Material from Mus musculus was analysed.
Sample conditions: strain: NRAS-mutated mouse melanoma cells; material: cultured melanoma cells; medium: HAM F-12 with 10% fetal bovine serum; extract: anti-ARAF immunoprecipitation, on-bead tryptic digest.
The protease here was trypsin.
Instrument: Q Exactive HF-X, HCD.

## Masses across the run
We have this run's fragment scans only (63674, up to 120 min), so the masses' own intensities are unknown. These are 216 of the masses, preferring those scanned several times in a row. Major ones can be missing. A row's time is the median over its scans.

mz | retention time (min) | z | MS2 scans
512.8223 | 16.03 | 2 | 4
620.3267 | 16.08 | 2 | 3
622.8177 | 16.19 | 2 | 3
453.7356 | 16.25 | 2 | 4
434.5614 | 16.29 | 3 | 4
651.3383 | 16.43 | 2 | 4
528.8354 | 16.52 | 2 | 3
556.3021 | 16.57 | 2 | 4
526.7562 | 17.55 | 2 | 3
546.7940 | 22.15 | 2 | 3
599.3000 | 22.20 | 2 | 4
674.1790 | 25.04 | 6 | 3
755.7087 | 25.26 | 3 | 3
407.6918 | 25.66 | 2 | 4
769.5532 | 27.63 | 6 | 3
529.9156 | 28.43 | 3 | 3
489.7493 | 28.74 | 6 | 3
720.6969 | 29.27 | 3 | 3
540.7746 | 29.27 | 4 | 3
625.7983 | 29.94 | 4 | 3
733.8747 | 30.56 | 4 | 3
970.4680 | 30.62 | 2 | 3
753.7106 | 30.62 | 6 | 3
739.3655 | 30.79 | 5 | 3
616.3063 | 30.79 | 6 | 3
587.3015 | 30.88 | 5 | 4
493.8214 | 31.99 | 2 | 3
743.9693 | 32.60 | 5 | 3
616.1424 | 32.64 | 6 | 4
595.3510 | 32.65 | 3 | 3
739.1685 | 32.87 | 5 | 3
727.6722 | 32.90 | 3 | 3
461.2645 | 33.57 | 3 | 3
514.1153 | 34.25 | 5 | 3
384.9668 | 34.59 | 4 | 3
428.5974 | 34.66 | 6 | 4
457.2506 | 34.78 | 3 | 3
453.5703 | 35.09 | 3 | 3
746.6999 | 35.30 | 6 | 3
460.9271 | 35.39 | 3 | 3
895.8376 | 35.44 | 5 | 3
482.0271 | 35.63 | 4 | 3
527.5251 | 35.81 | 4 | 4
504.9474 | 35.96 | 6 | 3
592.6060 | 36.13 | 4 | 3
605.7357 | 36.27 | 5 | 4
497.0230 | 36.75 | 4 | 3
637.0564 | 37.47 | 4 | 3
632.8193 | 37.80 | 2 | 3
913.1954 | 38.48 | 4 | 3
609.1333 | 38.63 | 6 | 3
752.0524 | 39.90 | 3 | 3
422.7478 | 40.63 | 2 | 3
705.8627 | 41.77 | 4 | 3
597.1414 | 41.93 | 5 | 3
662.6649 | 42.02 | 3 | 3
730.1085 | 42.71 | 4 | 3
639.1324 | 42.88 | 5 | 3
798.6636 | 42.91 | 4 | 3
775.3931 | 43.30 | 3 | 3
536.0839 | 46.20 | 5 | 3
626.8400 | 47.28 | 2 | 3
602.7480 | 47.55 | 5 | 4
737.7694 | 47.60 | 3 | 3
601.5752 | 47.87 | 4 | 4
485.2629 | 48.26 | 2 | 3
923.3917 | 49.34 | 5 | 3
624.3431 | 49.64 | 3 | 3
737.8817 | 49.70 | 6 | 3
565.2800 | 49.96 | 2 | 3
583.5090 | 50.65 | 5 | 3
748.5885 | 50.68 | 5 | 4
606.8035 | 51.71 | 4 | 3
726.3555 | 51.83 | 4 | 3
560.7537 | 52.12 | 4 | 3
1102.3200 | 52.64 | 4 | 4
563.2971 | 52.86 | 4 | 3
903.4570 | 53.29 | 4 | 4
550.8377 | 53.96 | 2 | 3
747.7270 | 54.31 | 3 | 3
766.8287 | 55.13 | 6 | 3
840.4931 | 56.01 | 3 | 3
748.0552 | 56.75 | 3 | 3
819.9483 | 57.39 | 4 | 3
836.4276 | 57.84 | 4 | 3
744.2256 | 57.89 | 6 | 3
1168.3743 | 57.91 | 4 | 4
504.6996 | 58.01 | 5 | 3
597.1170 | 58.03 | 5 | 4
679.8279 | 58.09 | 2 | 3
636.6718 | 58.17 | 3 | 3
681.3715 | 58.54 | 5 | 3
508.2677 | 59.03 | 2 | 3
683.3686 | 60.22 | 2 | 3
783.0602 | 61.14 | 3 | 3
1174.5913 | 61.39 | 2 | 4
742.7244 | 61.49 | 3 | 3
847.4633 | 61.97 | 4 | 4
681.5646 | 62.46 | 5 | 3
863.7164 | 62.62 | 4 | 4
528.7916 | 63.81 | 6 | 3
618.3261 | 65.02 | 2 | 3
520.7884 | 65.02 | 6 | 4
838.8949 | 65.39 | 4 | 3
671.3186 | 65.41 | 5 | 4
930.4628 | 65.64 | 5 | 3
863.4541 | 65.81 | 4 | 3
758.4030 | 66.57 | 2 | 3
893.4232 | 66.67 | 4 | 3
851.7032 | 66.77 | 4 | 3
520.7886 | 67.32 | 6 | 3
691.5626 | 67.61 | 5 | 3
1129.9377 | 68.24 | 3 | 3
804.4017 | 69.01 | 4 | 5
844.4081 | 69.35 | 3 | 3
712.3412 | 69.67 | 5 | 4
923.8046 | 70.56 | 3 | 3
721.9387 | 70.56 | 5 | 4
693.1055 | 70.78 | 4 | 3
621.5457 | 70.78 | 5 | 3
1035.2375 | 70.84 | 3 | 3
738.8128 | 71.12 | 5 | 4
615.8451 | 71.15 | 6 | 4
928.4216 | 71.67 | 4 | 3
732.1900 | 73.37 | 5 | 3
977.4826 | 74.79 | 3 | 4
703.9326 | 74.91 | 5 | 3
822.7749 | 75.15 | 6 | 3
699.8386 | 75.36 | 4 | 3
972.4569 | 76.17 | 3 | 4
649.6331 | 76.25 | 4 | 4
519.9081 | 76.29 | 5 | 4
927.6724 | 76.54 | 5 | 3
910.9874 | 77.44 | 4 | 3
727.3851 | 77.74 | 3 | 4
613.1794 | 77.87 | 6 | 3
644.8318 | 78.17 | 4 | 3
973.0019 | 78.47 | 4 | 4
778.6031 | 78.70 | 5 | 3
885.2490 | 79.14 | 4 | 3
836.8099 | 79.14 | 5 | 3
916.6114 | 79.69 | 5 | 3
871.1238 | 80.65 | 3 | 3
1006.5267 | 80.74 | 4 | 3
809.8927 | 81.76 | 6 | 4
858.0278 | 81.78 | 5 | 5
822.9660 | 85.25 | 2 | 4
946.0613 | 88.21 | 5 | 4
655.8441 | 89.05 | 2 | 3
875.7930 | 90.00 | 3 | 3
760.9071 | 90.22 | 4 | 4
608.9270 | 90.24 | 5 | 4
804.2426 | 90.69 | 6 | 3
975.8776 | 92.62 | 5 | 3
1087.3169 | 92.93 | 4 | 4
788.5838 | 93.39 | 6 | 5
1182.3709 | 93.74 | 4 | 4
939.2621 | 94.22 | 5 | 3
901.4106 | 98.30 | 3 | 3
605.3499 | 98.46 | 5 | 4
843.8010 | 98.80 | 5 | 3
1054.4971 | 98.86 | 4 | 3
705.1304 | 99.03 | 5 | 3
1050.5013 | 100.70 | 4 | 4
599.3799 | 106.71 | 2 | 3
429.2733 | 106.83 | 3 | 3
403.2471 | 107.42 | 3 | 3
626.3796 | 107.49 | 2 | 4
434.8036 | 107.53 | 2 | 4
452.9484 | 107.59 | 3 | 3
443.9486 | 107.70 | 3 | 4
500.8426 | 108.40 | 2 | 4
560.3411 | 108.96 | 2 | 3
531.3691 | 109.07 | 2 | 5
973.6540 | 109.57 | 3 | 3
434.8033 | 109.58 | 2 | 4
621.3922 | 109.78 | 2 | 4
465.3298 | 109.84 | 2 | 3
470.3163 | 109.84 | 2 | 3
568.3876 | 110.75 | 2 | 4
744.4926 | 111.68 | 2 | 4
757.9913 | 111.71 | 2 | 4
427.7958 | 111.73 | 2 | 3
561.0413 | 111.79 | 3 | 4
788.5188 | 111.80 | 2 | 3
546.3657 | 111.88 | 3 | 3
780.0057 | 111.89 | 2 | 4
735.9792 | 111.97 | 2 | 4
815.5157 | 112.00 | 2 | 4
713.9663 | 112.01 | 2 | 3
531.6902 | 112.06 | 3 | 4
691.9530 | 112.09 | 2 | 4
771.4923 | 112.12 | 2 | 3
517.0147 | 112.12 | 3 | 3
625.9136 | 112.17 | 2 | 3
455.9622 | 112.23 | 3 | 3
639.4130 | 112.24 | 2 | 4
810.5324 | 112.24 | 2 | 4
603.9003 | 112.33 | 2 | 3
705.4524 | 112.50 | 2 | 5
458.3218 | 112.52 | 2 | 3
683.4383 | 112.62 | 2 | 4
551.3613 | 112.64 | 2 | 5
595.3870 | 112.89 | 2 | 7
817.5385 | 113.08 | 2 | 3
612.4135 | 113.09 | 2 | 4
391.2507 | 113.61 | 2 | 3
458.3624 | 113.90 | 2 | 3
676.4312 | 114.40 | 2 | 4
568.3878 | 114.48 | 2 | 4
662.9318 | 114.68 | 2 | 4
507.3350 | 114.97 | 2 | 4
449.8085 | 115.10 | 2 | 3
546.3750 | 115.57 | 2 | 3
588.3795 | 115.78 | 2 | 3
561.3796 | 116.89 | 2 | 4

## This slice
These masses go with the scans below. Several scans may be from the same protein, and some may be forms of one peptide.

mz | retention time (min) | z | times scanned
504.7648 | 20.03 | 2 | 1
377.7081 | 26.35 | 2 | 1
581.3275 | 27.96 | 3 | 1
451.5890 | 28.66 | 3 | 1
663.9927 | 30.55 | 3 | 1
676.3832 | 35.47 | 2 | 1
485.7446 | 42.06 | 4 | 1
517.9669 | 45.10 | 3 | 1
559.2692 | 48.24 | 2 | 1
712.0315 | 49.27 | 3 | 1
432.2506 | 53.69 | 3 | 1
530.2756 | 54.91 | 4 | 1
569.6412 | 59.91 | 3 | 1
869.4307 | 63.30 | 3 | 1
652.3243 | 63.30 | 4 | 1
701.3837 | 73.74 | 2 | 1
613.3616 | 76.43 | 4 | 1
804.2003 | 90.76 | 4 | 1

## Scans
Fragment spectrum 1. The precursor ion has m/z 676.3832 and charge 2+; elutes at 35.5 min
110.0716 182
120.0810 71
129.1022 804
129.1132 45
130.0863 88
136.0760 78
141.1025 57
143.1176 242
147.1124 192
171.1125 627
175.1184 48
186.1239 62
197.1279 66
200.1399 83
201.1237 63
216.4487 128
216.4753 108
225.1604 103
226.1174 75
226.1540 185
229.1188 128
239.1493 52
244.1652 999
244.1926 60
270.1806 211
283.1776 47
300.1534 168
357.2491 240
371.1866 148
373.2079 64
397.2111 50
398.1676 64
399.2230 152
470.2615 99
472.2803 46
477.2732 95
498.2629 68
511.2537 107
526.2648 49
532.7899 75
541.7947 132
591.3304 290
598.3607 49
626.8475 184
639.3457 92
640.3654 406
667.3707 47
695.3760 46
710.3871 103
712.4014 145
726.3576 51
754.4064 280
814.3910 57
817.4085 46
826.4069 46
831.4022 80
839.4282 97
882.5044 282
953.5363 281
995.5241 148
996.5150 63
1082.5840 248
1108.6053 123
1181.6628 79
Top hit: VAVEAKNPADLPK [very strong]
Protein: Elongation factor 2 (Eef2, P58252)
Fragment ions: 129.1022 y1-H2O | 130.0863 y1-NH3 | 143.1176 a2 | 147.1124 y1 | 171.1125 b2 | 200.1399 AK internal | 201.1237 VE-CO internal | 226.1540 y2-H2O | 229.1188 VE internal | 244.1652 y2 | 270.1806 b3 | 300.1534 AVE internal | 357.2491 y3 | 398.1676 NPAD internal | 399.2230 b4 | 470.2615 b5 | 472.2803 y4 | 477.2732 y9^2 | 498.2629 b10^2 | 532.7899 y10-H2O^2 | 541.7947 y10^2 | 591.3304 y11^2 | 598.3607 b6 | 626.8475 y12^2 | 640.3654 y6 | 667.3707 precursor-H2O^2 | 695.3760 b7-NH3 | 712.4014 b7 | 754.4064 y7 | 882.5044 y8 | 953.5363 y9 | 995.5241 b10 | 1082.5840 y10 | 1108.6053 b11

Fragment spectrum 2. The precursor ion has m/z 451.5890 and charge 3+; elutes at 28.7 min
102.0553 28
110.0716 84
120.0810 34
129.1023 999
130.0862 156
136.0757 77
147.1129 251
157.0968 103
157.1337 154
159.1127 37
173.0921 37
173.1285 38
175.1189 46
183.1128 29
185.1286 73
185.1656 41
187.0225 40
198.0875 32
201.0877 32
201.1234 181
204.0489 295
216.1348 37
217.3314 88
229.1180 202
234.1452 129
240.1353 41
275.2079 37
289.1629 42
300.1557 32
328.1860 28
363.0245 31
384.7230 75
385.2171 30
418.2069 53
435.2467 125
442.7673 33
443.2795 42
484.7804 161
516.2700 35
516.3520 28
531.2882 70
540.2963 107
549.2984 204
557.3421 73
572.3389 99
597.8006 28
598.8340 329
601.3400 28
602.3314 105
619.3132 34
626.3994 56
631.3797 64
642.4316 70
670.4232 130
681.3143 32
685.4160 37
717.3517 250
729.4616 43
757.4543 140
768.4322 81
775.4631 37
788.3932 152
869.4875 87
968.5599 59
Top hit: DLVGVENLIAPGR [strong]
Protein: FERM, ARHGEF and pleckstrin domain-containing protein 2 (Farp2, Q91VS8)
Fragment ions: 102.0553 imm. E | 175.1189 y1 | 201.1234 a2 | 229.1180 b2 | 328.1860 b3 | 435.2467 y8^2 | 484.7804 y9^2 | 626.3994 y6 | 869.4875 y8 | 968.5599 y9

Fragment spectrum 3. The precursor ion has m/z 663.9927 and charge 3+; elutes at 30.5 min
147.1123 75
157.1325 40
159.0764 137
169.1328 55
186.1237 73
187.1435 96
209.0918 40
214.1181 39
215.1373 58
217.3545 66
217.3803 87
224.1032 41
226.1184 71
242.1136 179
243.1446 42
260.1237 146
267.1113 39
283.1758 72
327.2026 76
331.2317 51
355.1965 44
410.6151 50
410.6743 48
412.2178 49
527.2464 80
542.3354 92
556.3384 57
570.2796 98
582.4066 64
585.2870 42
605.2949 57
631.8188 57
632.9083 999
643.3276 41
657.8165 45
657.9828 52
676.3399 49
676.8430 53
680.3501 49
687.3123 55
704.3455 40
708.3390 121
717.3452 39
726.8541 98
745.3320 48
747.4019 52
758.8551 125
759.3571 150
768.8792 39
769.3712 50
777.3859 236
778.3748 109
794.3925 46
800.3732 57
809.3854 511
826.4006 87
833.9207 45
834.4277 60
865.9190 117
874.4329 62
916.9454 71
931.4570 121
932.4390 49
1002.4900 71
Top hit: TGTITTFEHAHNMRVM[+15.9949]K [moderate]; or TGTITTFEHAHNM[+15.9949]RVMK [very weak]
Protein: Elongation factor 2 (Eef2, P58252)
Fragment ions (first sequence): 147.1123 y1 | 159.0764 b2 | 242.1136 b3-H2O | 260.1237 b3 | 355.1965 b4-H2O | 570.2796 y9^2 | 657.9828 precursor-H2O^3 | 676.3399 y11-CH4SO^2 | 676.8430 y11-CH4SO^2 M+1 | 680.3501 y5 | 708.3390 y11^2 | 726.8541 y12-CH4SO^2 | 758.8551 y12^2 | 759.3571 y12^2 M+1 | 777.3859 y6-NH3 | 794.3925 y6 | 800.3732 y13-H2O^2 | 809.3854 y13^2 | 833.9207 y14-CH4SO^2 | 834.4277 y14-CH4SO^2 M+1 | 865.9190 y14^2 | 931.4570 y7 | 1002.4900 y8

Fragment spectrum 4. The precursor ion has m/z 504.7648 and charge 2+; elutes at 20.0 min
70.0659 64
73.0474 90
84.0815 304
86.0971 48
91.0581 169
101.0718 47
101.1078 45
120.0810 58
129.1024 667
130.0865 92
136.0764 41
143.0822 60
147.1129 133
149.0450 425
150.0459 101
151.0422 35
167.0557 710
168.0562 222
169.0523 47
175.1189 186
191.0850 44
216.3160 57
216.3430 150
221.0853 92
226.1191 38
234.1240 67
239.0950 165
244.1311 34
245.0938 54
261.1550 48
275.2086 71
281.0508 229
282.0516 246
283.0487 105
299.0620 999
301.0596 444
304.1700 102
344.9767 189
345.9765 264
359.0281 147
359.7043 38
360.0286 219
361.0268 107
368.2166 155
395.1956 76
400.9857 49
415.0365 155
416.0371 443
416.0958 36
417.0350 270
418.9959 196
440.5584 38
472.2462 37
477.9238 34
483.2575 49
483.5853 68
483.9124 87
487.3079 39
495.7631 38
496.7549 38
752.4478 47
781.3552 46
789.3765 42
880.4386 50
Top hit: KVEDMMKK [strong]
Protein: Elongation factor 2 (Eef2, P58252)
Fragment ions: 84.0815 imm. K-NH3 | 101.1078 a1 | 129.1024 y1-H2O | 130.0865 y1-NH3 | 147.1129 y1 | 275.2086 y2 | 472.2462 b4 | 495.7631 precursor-H2O^2 | 781.3552 y6 | 880.4386 y7

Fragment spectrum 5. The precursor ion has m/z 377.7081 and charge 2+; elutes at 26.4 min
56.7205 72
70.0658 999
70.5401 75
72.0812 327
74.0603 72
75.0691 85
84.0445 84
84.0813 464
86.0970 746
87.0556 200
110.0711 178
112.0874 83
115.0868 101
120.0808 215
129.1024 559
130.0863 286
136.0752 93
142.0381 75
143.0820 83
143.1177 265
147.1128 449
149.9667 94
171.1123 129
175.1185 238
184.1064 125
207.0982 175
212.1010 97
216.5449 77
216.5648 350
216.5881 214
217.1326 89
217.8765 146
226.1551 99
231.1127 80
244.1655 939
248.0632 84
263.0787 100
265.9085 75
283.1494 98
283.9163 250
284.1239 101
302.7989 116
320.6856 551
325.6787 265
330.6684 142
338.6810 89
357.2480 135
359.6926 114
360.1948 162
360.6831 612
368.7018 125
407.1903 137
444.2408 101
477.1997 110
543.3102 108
Against scan 1, this peptide measures about 597.35 Da lighter. Recurring here: scan 1's y1, y2 and y3.
Top hit: NPADLPK [moderate]
Protein: Elongation factor 2 (Eef2, P58252), if the peptide is right
Fragment ions: 70.0658 imm. P | 84.0813 imm. K-NH3 | 86.0970 imm. L/I | 87.0556 a1 | 129.1024 y1-H2O | 130.0863 y1-NH3 | 147.1128 y1 | 184.1064 a2 | 212.1010 b2 | 226.1551 y2-H2O | 244.1655 y2 | 284.1239 PAD internal | 320.6856 y6^2 | 357.2480 y3 | 368.7018 precursor-H2O^2 | 543.3102 y5

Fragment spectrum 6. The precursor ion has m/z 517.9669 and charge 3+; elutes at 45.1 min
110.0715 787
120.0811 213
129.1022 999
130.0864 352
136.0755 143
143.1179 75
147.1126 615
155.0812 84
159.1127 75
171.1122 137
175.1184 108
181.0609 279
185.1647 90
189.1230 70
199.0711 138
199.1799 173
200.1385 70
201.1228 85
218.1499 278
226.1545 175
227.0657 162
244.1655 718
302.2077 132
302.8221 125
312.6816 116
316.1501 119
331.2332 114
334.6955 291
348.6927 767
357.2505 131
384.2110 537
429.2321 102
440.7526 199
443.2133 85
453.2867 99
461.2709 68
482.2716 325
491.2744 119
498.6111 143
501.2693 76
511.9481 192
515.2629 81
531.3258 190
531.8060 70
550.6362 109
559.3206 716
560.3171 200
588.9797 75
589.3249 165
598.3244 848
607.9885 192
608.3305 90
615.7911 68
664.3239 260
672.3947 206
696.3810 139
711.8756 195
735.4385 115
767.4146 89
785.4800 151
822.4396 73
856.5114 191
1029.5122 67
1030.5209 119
Top hit: TRTSLHALTVDLPK [very strong]
Protein: FERM, ARHGEF and pleckstrin domain-containing protein 2 (Farp2, Q91VS8)
Fragment ions: 110.0715 imm. H | 129.1022 y1-H2O | 130.0864 y1-NH3 | 147.1126 y1 | 201.1228 SL internal | 226.1545 y2-H2O | 244.1655 y2 | 316.1501 TVD internal | 348.6927 b6^2 | 357.2505 y3 | 384.2110 b7^2 | 429.2321 LTVD internal | 440.7526 b8^2 | 482.2716 b9-H2O^2 | 491.2744 b9^2 | 531.3258 a5 | 531.8060 b10-H2O^2 | 559.3206 b5 | 589.3249 b11-H2O^2 | 598.3244 b11^2 | 672.3947 y6 | 696.3810 b6 | 767.4146 b7 | 785.4800 y7 | 856.5114 y8

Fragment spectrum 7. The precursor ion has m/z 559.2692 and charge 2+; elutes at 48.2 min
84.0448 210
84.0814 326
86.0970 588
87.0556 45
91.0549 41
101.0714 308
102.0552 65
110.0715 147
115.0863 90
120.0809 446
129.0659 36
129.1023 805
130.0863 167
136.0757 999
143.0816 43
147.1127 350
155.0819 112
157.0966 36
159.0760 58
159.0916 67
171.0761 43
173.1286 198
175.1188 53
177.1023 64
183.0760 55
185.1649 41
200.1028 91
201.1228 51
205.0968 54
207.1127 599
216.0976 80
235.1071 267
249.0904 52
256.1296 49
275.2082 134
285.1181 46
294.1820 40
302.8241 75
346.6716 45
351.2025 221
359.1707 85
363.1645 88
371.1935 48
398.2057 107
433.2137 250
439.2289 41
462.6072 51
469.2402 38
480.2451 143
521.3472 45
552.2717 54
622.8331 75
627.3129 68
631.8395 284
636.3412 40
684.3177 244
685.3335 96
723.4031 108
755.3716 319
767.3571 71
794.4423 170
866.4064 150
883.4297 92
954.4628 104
Top hit: YAQAGFEGFK [very strong]
Protein: U5 small nuclear ribonucleoprotein 200 kDa helicase (Snrnp200, Q6P4T2)
Fragment ions: 84.0448 imm. E-H2O | 84.0814 imm. K-NH3 | 101.0714 imm. Q | 102.0552 imm. E | 120.0809 imm. F | 129.0659 AG internal | 129.1023 y1-H2O | 130.0863 y1-NH3 | 136.0757 imm. Y | 147.1127 y1 | 177.1023 GF-CO internal | 200.1028 AQ internal | 205.0968 GF internal | 207.1127 a2 | 235.1071 b2 | 294.1820 y2 | 351.2025 y3 | 363.1645 b3 | 433.2137 y8-H2O^2 | 480.2451 y4 | 627.3129 y5 | 755.3716 y7 | 866.4064 y8-NH3 | 883.4297 y8 | 954.4628 y9

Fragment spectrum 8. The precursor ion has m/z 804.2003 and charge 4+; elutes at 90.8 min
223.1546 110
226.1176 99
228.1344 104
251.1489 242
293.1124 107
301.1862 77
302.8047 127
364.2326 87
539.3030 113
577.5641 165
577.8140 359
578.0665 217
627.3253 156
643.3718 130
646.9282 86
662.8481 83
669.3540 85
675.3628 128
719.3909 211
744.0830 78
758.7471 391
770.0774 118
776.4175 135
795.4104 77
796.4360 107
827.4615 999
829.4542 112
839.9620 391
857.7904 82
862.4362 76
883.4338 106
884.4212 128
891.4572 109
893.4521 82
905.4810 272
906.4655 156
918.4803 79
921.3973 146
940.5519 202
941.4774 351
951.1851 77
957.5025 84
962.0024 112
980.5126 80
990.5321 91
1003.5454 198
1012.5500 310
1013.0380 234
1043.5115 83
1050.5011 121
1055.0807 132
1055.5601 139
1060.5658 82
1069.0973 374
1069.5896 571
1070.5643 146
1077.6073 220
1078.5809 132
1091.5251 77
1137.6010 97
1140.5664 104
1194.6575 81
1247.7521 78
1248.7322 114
Top hit: AVMRRWLPAGDALLQMITIHLPSPVTAQK [strong]
Protein: Elongation factor 2 (Eef2, P58252)
Fragment ions: 223.1546 IH-CO internal | 226.1176 PAG internal | 251.1489 IH internal | 364.2326 IHL internal | 539.3030 y10^2 | 627.3253 b11^2 | 643.3718 y6 | 662.8481 b12^2 | 675.3628 b18^3 | 719.3909 b13^2 | 758.7471 b20^3 | 796.4360 b21^3 | 827.4615 y8 | 839.9620 b15^2 | 857.7904 b23^3 | 905.4810 b16^2 | 940.5519 y9 | 1003.5454 b18-H2O^2 | 1012.5500 b18^2 | 1060.5658 y10-NH3 | 1069.0973 b19^2 | 1069.5896 b19^2 M+1 | 1077.6073 y10 | 1137.6010 b20^2

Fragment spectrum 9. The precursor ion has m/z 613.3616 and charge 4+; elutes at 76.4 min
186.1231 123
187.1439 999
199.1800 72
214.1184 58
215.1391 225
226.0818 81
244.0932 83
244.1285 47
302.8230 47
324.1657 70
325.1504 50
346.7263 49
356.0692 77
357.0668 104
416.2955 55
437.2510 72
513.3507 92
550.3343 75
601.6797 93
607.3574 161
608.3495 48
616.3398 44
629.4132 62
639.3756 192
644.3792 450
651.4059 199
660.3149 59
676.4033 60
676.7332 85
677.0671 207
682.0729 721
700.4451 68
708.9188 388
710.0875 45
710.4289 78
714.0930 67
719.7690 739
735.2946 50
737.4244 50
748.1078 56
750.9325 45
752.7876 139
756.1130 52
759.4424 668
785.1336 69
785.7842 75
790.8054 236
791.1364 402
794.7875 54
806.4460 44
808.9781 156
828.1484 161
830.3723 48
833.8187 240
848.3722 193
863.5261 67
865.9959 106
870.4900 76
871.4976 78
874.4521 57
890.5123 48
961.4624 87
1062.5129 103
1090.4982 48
Top hit: VSHLLGINVTDFTRGILTPRIK [very strong]
Protein: Myosin-9 (Myh9, Q8VDD5)
Fragment ions: 324.1657 b3 | 416.2955 y3 | 437.2510 b4 | 513.3507 y4 | 550.3343 b5 | 607.3574 b6 | 651.4059 y11^2 | 708.9188 y12^2 | 750.9325 y13-NH3^2 | 759.4424 y13^2 | 808.9781 y14^2 | 865.9959 y15^2

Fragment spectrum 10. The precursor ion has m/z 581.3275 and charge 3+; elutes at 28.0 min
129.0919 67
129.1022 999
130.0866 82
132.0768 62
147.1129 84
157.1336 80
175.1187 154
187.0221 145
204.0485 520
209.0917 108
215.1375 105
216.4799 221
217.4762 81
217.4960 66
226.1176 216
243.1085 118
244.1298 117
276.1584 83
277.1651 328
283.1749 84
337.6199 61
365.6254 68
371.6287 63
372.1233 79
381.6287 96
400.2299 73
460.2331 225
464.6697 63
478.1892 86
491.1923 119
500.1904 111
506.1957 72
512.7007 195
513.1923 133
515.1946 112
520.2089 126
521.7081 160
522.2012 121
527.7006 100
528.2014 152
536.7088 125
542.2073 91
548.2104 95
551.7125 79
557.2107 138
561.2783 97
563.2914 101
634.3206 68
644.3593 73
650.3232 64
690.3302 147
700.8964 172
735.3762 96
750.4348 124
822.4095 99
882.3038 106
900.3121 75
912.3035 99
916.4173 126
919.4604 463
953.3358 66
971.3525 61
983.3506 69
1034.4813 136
Top hit: NQVLVFVHSRKETGK [moderate]
Protein: U5 small nuclear ribonucleoprotein 200 kDa helicase (Snrnp200, Q6P4T2), if the peptide is right
Fragment ions: 129.1022 y1-H2O | 130.0866 y1-NH3 | 147.1129 y1 | 243.1085 b2 | 644.3593 y11^2 | 700.8964 y12^2 | 750.4348 y13^2

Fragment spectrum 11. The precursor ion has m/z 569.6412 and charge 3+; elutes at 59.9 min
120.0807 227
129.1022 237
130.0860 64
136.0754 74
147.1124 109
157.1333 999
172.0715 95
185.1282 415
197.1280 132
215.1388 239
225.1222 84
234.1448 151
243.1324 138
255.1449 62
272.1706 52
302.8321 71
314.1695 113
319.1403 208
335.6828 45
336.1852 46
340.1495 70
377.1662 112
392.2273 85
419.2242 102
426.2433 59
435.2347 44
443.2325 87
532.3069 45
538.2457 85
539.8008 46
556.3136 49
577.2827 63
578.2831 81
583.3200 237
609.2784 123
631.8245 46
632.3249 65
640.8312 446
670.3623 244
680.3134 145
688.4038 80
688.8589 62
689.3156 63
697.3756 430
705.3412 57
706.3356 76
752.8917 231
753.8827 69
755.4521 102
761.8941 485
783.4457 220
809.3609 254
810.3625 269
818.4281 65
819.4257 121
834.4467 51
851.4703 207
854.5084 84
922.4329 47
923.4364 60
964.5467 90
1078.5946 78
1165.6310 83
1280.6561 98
Top hit: ALELDSNLYRIGQSK [very strong]
Protein: Myosin-9 (Myh9, Q8VDD5)
Fragment ions: 129.1022 y1-H2O | 130.0860 y1-NH3 | 136.0754 imm. Y | 147.1124 y1 | 157.1333 a2 | 185.1282 b2 | 215.1388 LE-CO internal | 225.1222 LE-H2O internal | 234.1448 y2 | 243.1324 LE internal | 314.1695 b3 | 419.2242 y4 | 426.2433 y7^2 | 532.3069 y5 | 539.8008 y9^2 | 583.3200 y10^2 | 631.8245 y11-H2O^2 | 632.3249 y11-NH3^2 | 640.8312 y11^2 | 688.4038 y6 | 688.8589 y12-NH3^2 | 697.3756 y12^2 | 752.8917 y13-H2O^2 | 761.8941 y13^2 | 818.4281 y14^2 | 834.4467 y7-NH3 | 851.4703 y7 | 964.5467 y8 | 1078.5946 y9 | 1165.6310 y10 | 1280.6561 y11

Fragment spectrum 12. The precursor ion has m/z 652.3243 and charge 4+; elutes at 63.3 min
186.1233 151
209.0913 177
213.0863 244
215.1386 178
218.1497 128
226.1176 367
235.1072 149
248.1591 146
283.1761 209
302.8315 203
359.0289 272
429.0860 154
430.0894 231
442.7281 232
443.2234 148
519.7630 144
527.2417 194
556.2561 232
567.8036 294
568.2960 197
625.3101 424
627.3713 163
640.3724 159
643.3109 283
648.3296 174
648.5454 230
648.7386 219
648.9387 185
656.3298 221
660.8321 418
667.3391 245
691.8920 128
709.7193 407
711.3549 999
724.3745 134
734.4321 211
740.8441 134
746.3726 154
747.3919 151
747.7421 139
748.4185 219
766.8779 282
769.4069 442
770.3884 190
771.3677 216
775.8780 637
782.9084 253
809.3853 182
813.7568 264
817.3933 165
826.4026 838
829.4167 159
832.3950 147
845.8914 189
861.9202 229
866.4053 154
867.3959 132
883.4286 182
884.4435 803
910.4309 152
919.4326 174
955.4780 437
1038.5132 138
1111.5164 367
Top hit: LQRELEDATETADAMNREVSSLK [strong]
Protein: Myosin-9 (Myh9, Q8VDD5)
Fragment ions: 442.7281 b7^2 | 519.7630 b9-H2O^2 | 567.8036 y10^2 | 625.3101 y11^2 | 640.3724 b5 | 660.8321 y12^2 | 711.3549 y13^2 | 766.8779 y14-H2O^2 | 769.4069 b6 | 775.8780 y14^2 | 817.3933 y15-H2O^2 | 826.4026 y15^2 | 861.9202 y16^2 | 884.4435 b7 | 910.4309 y17-H2O^2 | 919.4326 y17^2 | 955.4780 b8 | 1038.5132 b9-H2O

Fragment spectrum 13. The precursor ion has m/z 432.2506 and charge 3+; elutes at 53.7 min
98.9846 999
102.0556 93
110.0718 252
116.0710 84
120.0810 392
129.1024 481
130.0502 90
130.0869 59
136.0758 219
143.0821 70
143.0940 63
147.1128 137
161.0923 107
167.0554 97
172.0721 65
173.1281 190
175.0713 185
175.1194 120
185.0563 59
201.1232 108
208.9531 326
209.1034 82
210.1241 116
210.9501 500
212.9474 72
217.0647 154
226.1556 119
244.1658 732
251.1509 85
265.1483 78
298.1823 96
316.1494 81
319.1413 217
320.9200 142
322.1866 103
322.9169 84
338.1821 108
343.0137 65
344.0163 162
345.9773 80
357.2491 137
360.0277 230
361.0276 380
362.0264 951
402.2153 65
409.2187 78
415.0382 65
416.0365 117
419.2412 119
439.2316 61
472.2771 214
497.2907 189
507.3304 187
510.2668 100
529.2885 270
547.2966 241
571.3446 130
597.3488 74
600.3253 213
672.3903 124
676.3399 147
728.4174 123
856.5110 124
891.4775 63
Against scan 6, this peptide measures about 257.15 Da lighter. The peaks in common include scan 6's y1, y2, y3, y6 and y8. Moved by the same mass: that scan's b6 to 439.2316 (b4 here), b7 to 510.2668 (b5 here).
Top hit: TSLHALTVDLPK [very strong]
Protein: FERM, ARHGEF and pleckstrin domain-containing protein 2 (Farp2, Q91VS8)
Fragment ions: 110.0718 imm. H | 129.1024 y1-H2O | 130.0869 y1-NH3 | 147.1128 y1 | 161.0923 a2 | 226.1556 y2-H2O | 244.1658 y2 | 316.1494 TVD internal | 338.1821 SLH internal | 357.2491 y3 | 409.2187 SLHA internal | 439.2316 b4 | 472.2771 y4 | 497.2907 y9^2 | 510.2668 b5 | 571.3446 y5 | 597.3488 y11^2 | 672.3903 y6 | 856.5110 y8
Probably mixed in: KAPPLLEGAPFR/3 at m/z 432.59, with 175.1194 y1 | 322.1866 y2 | 419.2412 y3 | 507.3304 b5 | 547.2966 y5 | 676.3399 y6

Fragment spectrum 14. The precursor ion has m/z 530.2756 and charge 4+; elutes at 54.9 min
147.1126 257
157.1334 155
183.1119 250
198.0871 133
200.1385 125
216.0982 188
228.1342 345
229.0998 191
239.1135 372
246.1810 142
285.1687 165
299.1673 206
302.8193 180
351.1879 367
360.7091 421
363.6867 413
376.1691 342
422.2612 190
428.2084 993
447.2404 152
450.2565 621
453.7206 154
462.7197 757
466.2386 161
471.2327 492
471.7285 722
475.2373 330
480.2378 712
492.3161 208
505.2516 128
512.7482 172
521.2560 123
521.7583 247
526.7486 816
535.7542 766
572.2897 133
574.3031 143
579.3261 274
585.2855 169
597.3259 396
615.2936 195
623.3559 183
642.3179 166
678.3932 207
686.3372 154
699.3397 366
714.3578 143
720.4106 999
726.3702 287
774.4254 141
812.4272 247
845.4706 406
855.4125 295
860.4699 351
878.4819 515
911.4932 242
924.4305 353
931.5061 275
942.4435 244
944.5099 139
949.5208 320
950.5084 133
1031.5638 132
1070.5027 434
Top hit: RGHVFEESQVAGTPMFVVK [very strong]
Protein: Elongation factor 2 (Eef2, P58252)
Fragment ions: 147.1126 y1 | 198.0871 SQ-H2O internal | 200.1385 QV-CO internal | 216.0982 SQ internal | 228.1342 QV internal | 229.0998 PM internal | 246.1810 y2 | 299.1673 b5^2 | 351.1879 b3 | 360.7091 y6^2 | 363.6867 b6^2 | 376.1691 PMF internal | 422.2612 a4 | 428.2084 b7^2 | 450.2565 b4 | 462.7197 b8-H2O^2 | 471.7285 b8^2 | 475.2373 PMFV internal | 492.3161 y4 | 526.7486 b9-H2O^2 | 535.7542 b9^2 | 574.3031 PMFVV internal | 585.2855 b10^2 | 597.3259 b5 | 623.3559 y5 | 720.4106 y6 | 726.3702 b6 | 855.4125 b7 | 860.4699 y8-H2O | 878.4819 y8 | 924.4305 b8-H2O | 931.5061 y9-H2O | 942.4435 b8 | 949.5208 y9 | 1031.5638 y10-NH3 | 1070.5027 b9

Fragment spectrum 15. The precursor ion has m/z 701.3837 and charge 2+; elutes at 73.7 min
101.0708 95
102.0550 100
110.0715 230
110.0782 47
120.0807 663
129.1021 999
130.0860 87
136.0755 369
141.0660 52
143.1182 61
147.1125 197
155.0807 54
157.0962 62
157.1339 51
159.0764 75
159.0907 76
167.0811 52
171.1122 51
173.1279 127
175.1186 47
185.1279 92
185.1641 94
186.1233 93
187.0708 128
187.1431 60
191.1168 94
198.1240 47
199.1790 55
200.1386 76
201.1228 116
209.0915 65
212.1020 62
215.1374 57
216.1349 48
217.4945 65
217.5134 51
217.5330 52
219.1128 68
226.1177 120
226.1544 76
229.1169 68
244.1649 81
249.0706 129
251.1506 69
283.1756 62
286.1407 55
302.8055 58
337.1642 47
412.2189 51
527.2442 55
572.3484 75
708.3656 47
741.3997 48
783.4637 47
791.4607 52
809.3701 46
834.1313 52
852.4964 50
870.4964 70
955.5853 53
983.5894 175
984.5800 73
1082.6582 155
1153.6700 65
Top hit: LSELRALSIVADD [strong]
Protein: Bridging integrator 3 (Bin3, Q9JI08)
Fragment ions: 102.0550 imm. E | 173.1279 a2 | 201.1228 b2 | 249.0706 y2 | 783.4637 b7 | 852.4964 b8-H2O | 870.4964 b8 | 955.5853 a9 | 983.5894 b9 | 1082.6582 b10

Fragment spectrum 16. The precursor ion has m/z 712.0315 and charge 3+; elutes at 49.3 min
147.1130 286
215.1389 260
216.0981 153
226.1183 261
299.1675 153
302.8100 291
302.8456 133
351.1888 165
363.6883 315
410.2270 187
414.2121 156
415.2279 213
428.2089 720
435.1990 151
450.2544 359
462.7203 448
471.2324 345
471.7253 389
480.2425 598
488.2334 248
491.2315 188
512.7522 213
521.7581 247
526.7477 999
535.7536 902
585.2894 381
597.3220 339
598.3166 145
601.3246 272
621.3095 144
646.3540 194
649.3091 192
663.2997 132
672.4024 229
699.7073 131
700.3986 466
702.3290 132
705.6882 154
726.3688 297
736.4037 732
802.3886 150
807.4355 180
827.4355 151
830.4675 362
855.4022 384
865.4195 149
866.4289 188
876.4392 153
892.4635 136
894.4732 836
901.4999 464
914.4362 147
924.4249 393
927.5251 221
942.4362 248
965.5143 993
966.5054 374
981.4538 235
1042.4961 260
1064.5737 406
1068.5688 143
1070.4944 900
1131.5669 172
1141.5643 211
Relative to scan 14, this peptide measures about 16.00 Da heavier. Recurring here: that scan's b7, b7^2, b8, b8^2, b9, b9^2, b10^2 and y1. Moved by the same mass: that scan's y6 to 736.4037, y8 to 894.4732, y9 to 965.5143.
Top hit: RGHVFEESQVAGTPM[+15.9949]FVVK [very strong]
Protein: Elongation factor 2 (Eef2, P58252)
Fragment ions: 147.1130 y1 | 216.0981 SQ internal | 299.1675 b5^2 | 351.1888 b3 | 363.6883 b6^2 | 410.2270 y7-H2O^2 | 428.2089 b7^2 | 450.2544 b4 | 462.7203 b8-H2O^2 | 471.7253 b8^2 | 491.2315 PM[+15.9949]FV internal | 526.7477 b9-H2O^2 | 535.7536 b9^2 | 585.2894 b10^2 | 597.3220 b5 | 649.3091 b12^2 | 672.4024 y6-CH4SO | 726.3688 b6 | 736.4037 y6 | 855.4022 b7 | 892.4635 y16^2 | 894.4732 y8 | 924.4249 b8-H2O | 942.4362 b8 | 965.5143 y9 | 1064.5737 y10 | 1070.4944 b9

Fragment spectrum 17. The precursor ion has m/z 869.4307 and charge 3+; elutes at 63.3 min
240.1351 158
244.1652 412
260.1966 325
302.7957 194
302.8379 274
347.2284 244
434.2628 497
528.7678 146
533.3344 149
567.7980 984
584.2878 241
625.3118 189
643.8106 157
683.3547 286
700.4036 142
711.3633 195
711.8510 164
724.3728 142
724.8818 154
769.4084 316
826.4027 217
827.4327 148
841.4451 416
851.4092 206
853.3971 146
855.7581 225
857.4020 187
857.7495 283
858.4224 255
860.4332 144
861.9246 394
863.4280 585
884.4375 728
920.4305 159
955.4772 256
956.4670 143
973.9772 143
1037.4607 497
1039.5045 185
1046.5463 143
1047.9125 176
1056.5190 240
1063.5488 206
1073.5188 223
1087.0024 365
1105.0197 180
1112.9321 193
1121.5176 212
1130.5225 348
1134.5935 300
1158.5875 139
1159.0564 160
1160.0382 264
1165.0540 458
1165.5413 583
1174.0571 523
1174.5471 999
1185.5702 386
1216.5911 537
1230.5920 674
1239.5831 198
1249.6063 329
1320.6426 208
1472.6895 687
Same neutral mass as scan 12, in a different charge state and at about the same time. Shared peaks include scan 12's b6, b7, b8, y10^2, y11^2, y13^2, y15^2 and y16^2.
Top hit: LQRELEDATETADAMNREVSSLK [very strong]
Protein: Myosin-9 (Myh9, Q8VDD5)
Fragment ions: 260.1966 y2 | 347.2284 y3 | 434.2628 y4 | 528.7678 b9^2 | 533.3344 y5 | 567.7980 y10^2 | 584.2878 b10-H2O^2 | 625.3118 y11^2 | 643.8106 b11^2 | 711.3633 y13^2 | 769.4084 b6 | 826.4027 y15^2 | 853.3971 y16-NH3^2 | 861.9246 y16^2 | 863.4280 precursor-H2O^3 | 884.4375 b7 | 955.4772 b8 | 1037.4607 b18^2 | 1039.5045 b9-NH3 | 1046.5463 y9-NH3 | 1056.5190 b9 | 1063.5488 y9 | 1087.0024 b19^2 | 1105.0197 y20^2 | 1121.5176 b20-H2O^2 | 1130.5225 b20^2 | 1134.5935 y10 | 1165.0540 b21-H2O^2 | 1165.5413 b21-NH3^2 | 1174.0571 b21^2 | 1174.5471 y21-NH3^2 | 1185.5702 b10 | 1230.5920 b22^2 | 1249.6063 y11 | 1320.6426 y12 | 1472.6895 b13

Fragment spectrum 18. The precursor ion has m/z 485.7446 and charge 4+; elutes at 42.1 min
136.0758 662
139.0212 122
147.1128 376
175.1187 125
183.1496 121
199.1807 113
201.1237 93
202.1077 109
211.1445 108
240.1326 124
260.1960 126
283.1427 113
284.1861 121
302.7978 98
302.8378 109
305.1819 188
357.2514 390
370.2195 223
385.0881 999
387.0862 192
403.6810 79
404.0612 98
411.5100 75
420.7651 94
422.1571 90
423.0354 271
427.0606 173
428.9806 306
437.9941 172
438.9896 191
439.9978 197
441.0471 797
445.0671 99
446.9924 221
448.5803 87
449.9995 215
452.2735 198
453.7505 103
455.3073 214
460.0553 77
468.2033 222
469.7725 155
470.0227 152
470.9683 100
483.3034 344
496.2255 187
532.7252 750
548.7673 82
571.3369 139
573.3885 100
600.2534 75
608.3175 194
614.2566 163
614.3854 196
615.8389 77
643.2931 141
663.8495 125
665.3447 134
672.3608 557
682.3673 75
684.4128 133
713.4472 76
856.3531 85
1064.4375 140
Top hit: SDRHFYEEYVEKPLK [very strong]
Protein: Bromodomain-containing protein 7 (Brd7, O88665)
Fragment ions: 136.0758 imm. Y | 147.1128 y1 | 260.1960 y2 | 357.2514 y3 | 403.6810 b6^2 | 422.1571 YEE internal | 468.2033 b7^2 | 496.2255 b4 | 532.7252 b8^2 | 614.2566 b9^2 | 614.3854 y5 | 643.2931 b5 | 713.4472 y6 | 1064.4375 b8

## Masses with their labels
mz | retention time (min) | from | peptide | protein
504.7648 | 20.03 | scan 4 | KVEDMMKK | Eef2
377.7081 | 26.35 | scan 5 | NPADLPK (uncertain) | Eef2, if the peptide is right
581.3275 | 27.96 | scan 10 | NQVLVFVHSRKETGK (uncertain) | Snrnp200, if the peptide is right
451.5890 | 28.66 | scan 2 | DLVGVENLIAPGR | Farp2
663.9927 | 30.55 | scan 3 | TGTITTFEHAHNMRVM[+15.9949]K (site uncertain) | Eef2
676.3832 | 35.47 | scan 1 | VAVEAKNPADLPK | Eef2
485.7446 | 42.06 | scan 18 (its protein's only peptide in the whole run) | SDRHFYEEYVEKPLK | Brd7 (rests on one peptide)
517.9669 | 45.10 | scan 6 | TRTSLHALTVDLPK | Farp2
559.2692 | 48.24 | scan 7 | YAQAGFEGFK | Snrnp200
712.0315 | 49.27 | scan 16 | RGHVFEESQVAGTPM[+15.9949]FVVK | Eef2
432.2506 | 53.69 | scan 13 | TSLHALTVDLPK | Farp2
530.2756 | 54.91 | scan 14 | RGHVFEESQVAGTPMFVVK | Eef2
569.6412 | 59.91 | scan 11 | ALELDSNLYRIGQSK | Myh9
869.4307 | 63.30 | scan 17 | LQRELEDATETADAMNREVSSLK | Myh9
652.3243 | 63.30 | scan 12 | LQRELEDATETADAMNREVSSLK | Myh9
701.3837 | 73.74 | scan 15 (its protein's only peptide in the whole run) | LSELRALSIVADD | Bin3 (rests on one peptide)
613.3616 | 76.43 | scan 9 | VSHLLGINVTDFTRGILTPRIK | Myh9
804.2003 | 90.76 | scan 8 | AVMRRWLPAGDALLQMITIHLPSPVTAQK | Eef2

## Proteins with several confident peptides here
- Scans 1, 3, 4, 8, 14 and 16: 5 peptides of Elongation factor 2 (Eef2, P58252). These scans cover residues 252-259, 338-366, 482-498, 507-519 and 767-785 of its 858 residues. Scan 5 may belong here too.
- Scans 2, 6 and 13: 3 peptides of FERM, ARHGEF and pleckstrin domain-containing protein 2 (Farp2, Q91VS8). These scans cover residues 372-385 and 745-757 of its 1065 residues.
- Scans 9, 11, 12 and 17: 3 peptides of Myosin-9 (Myh9, Q8VDD5). These scans cover residues 374-395, 746-760 and 1896-1918 of its 1960 residues.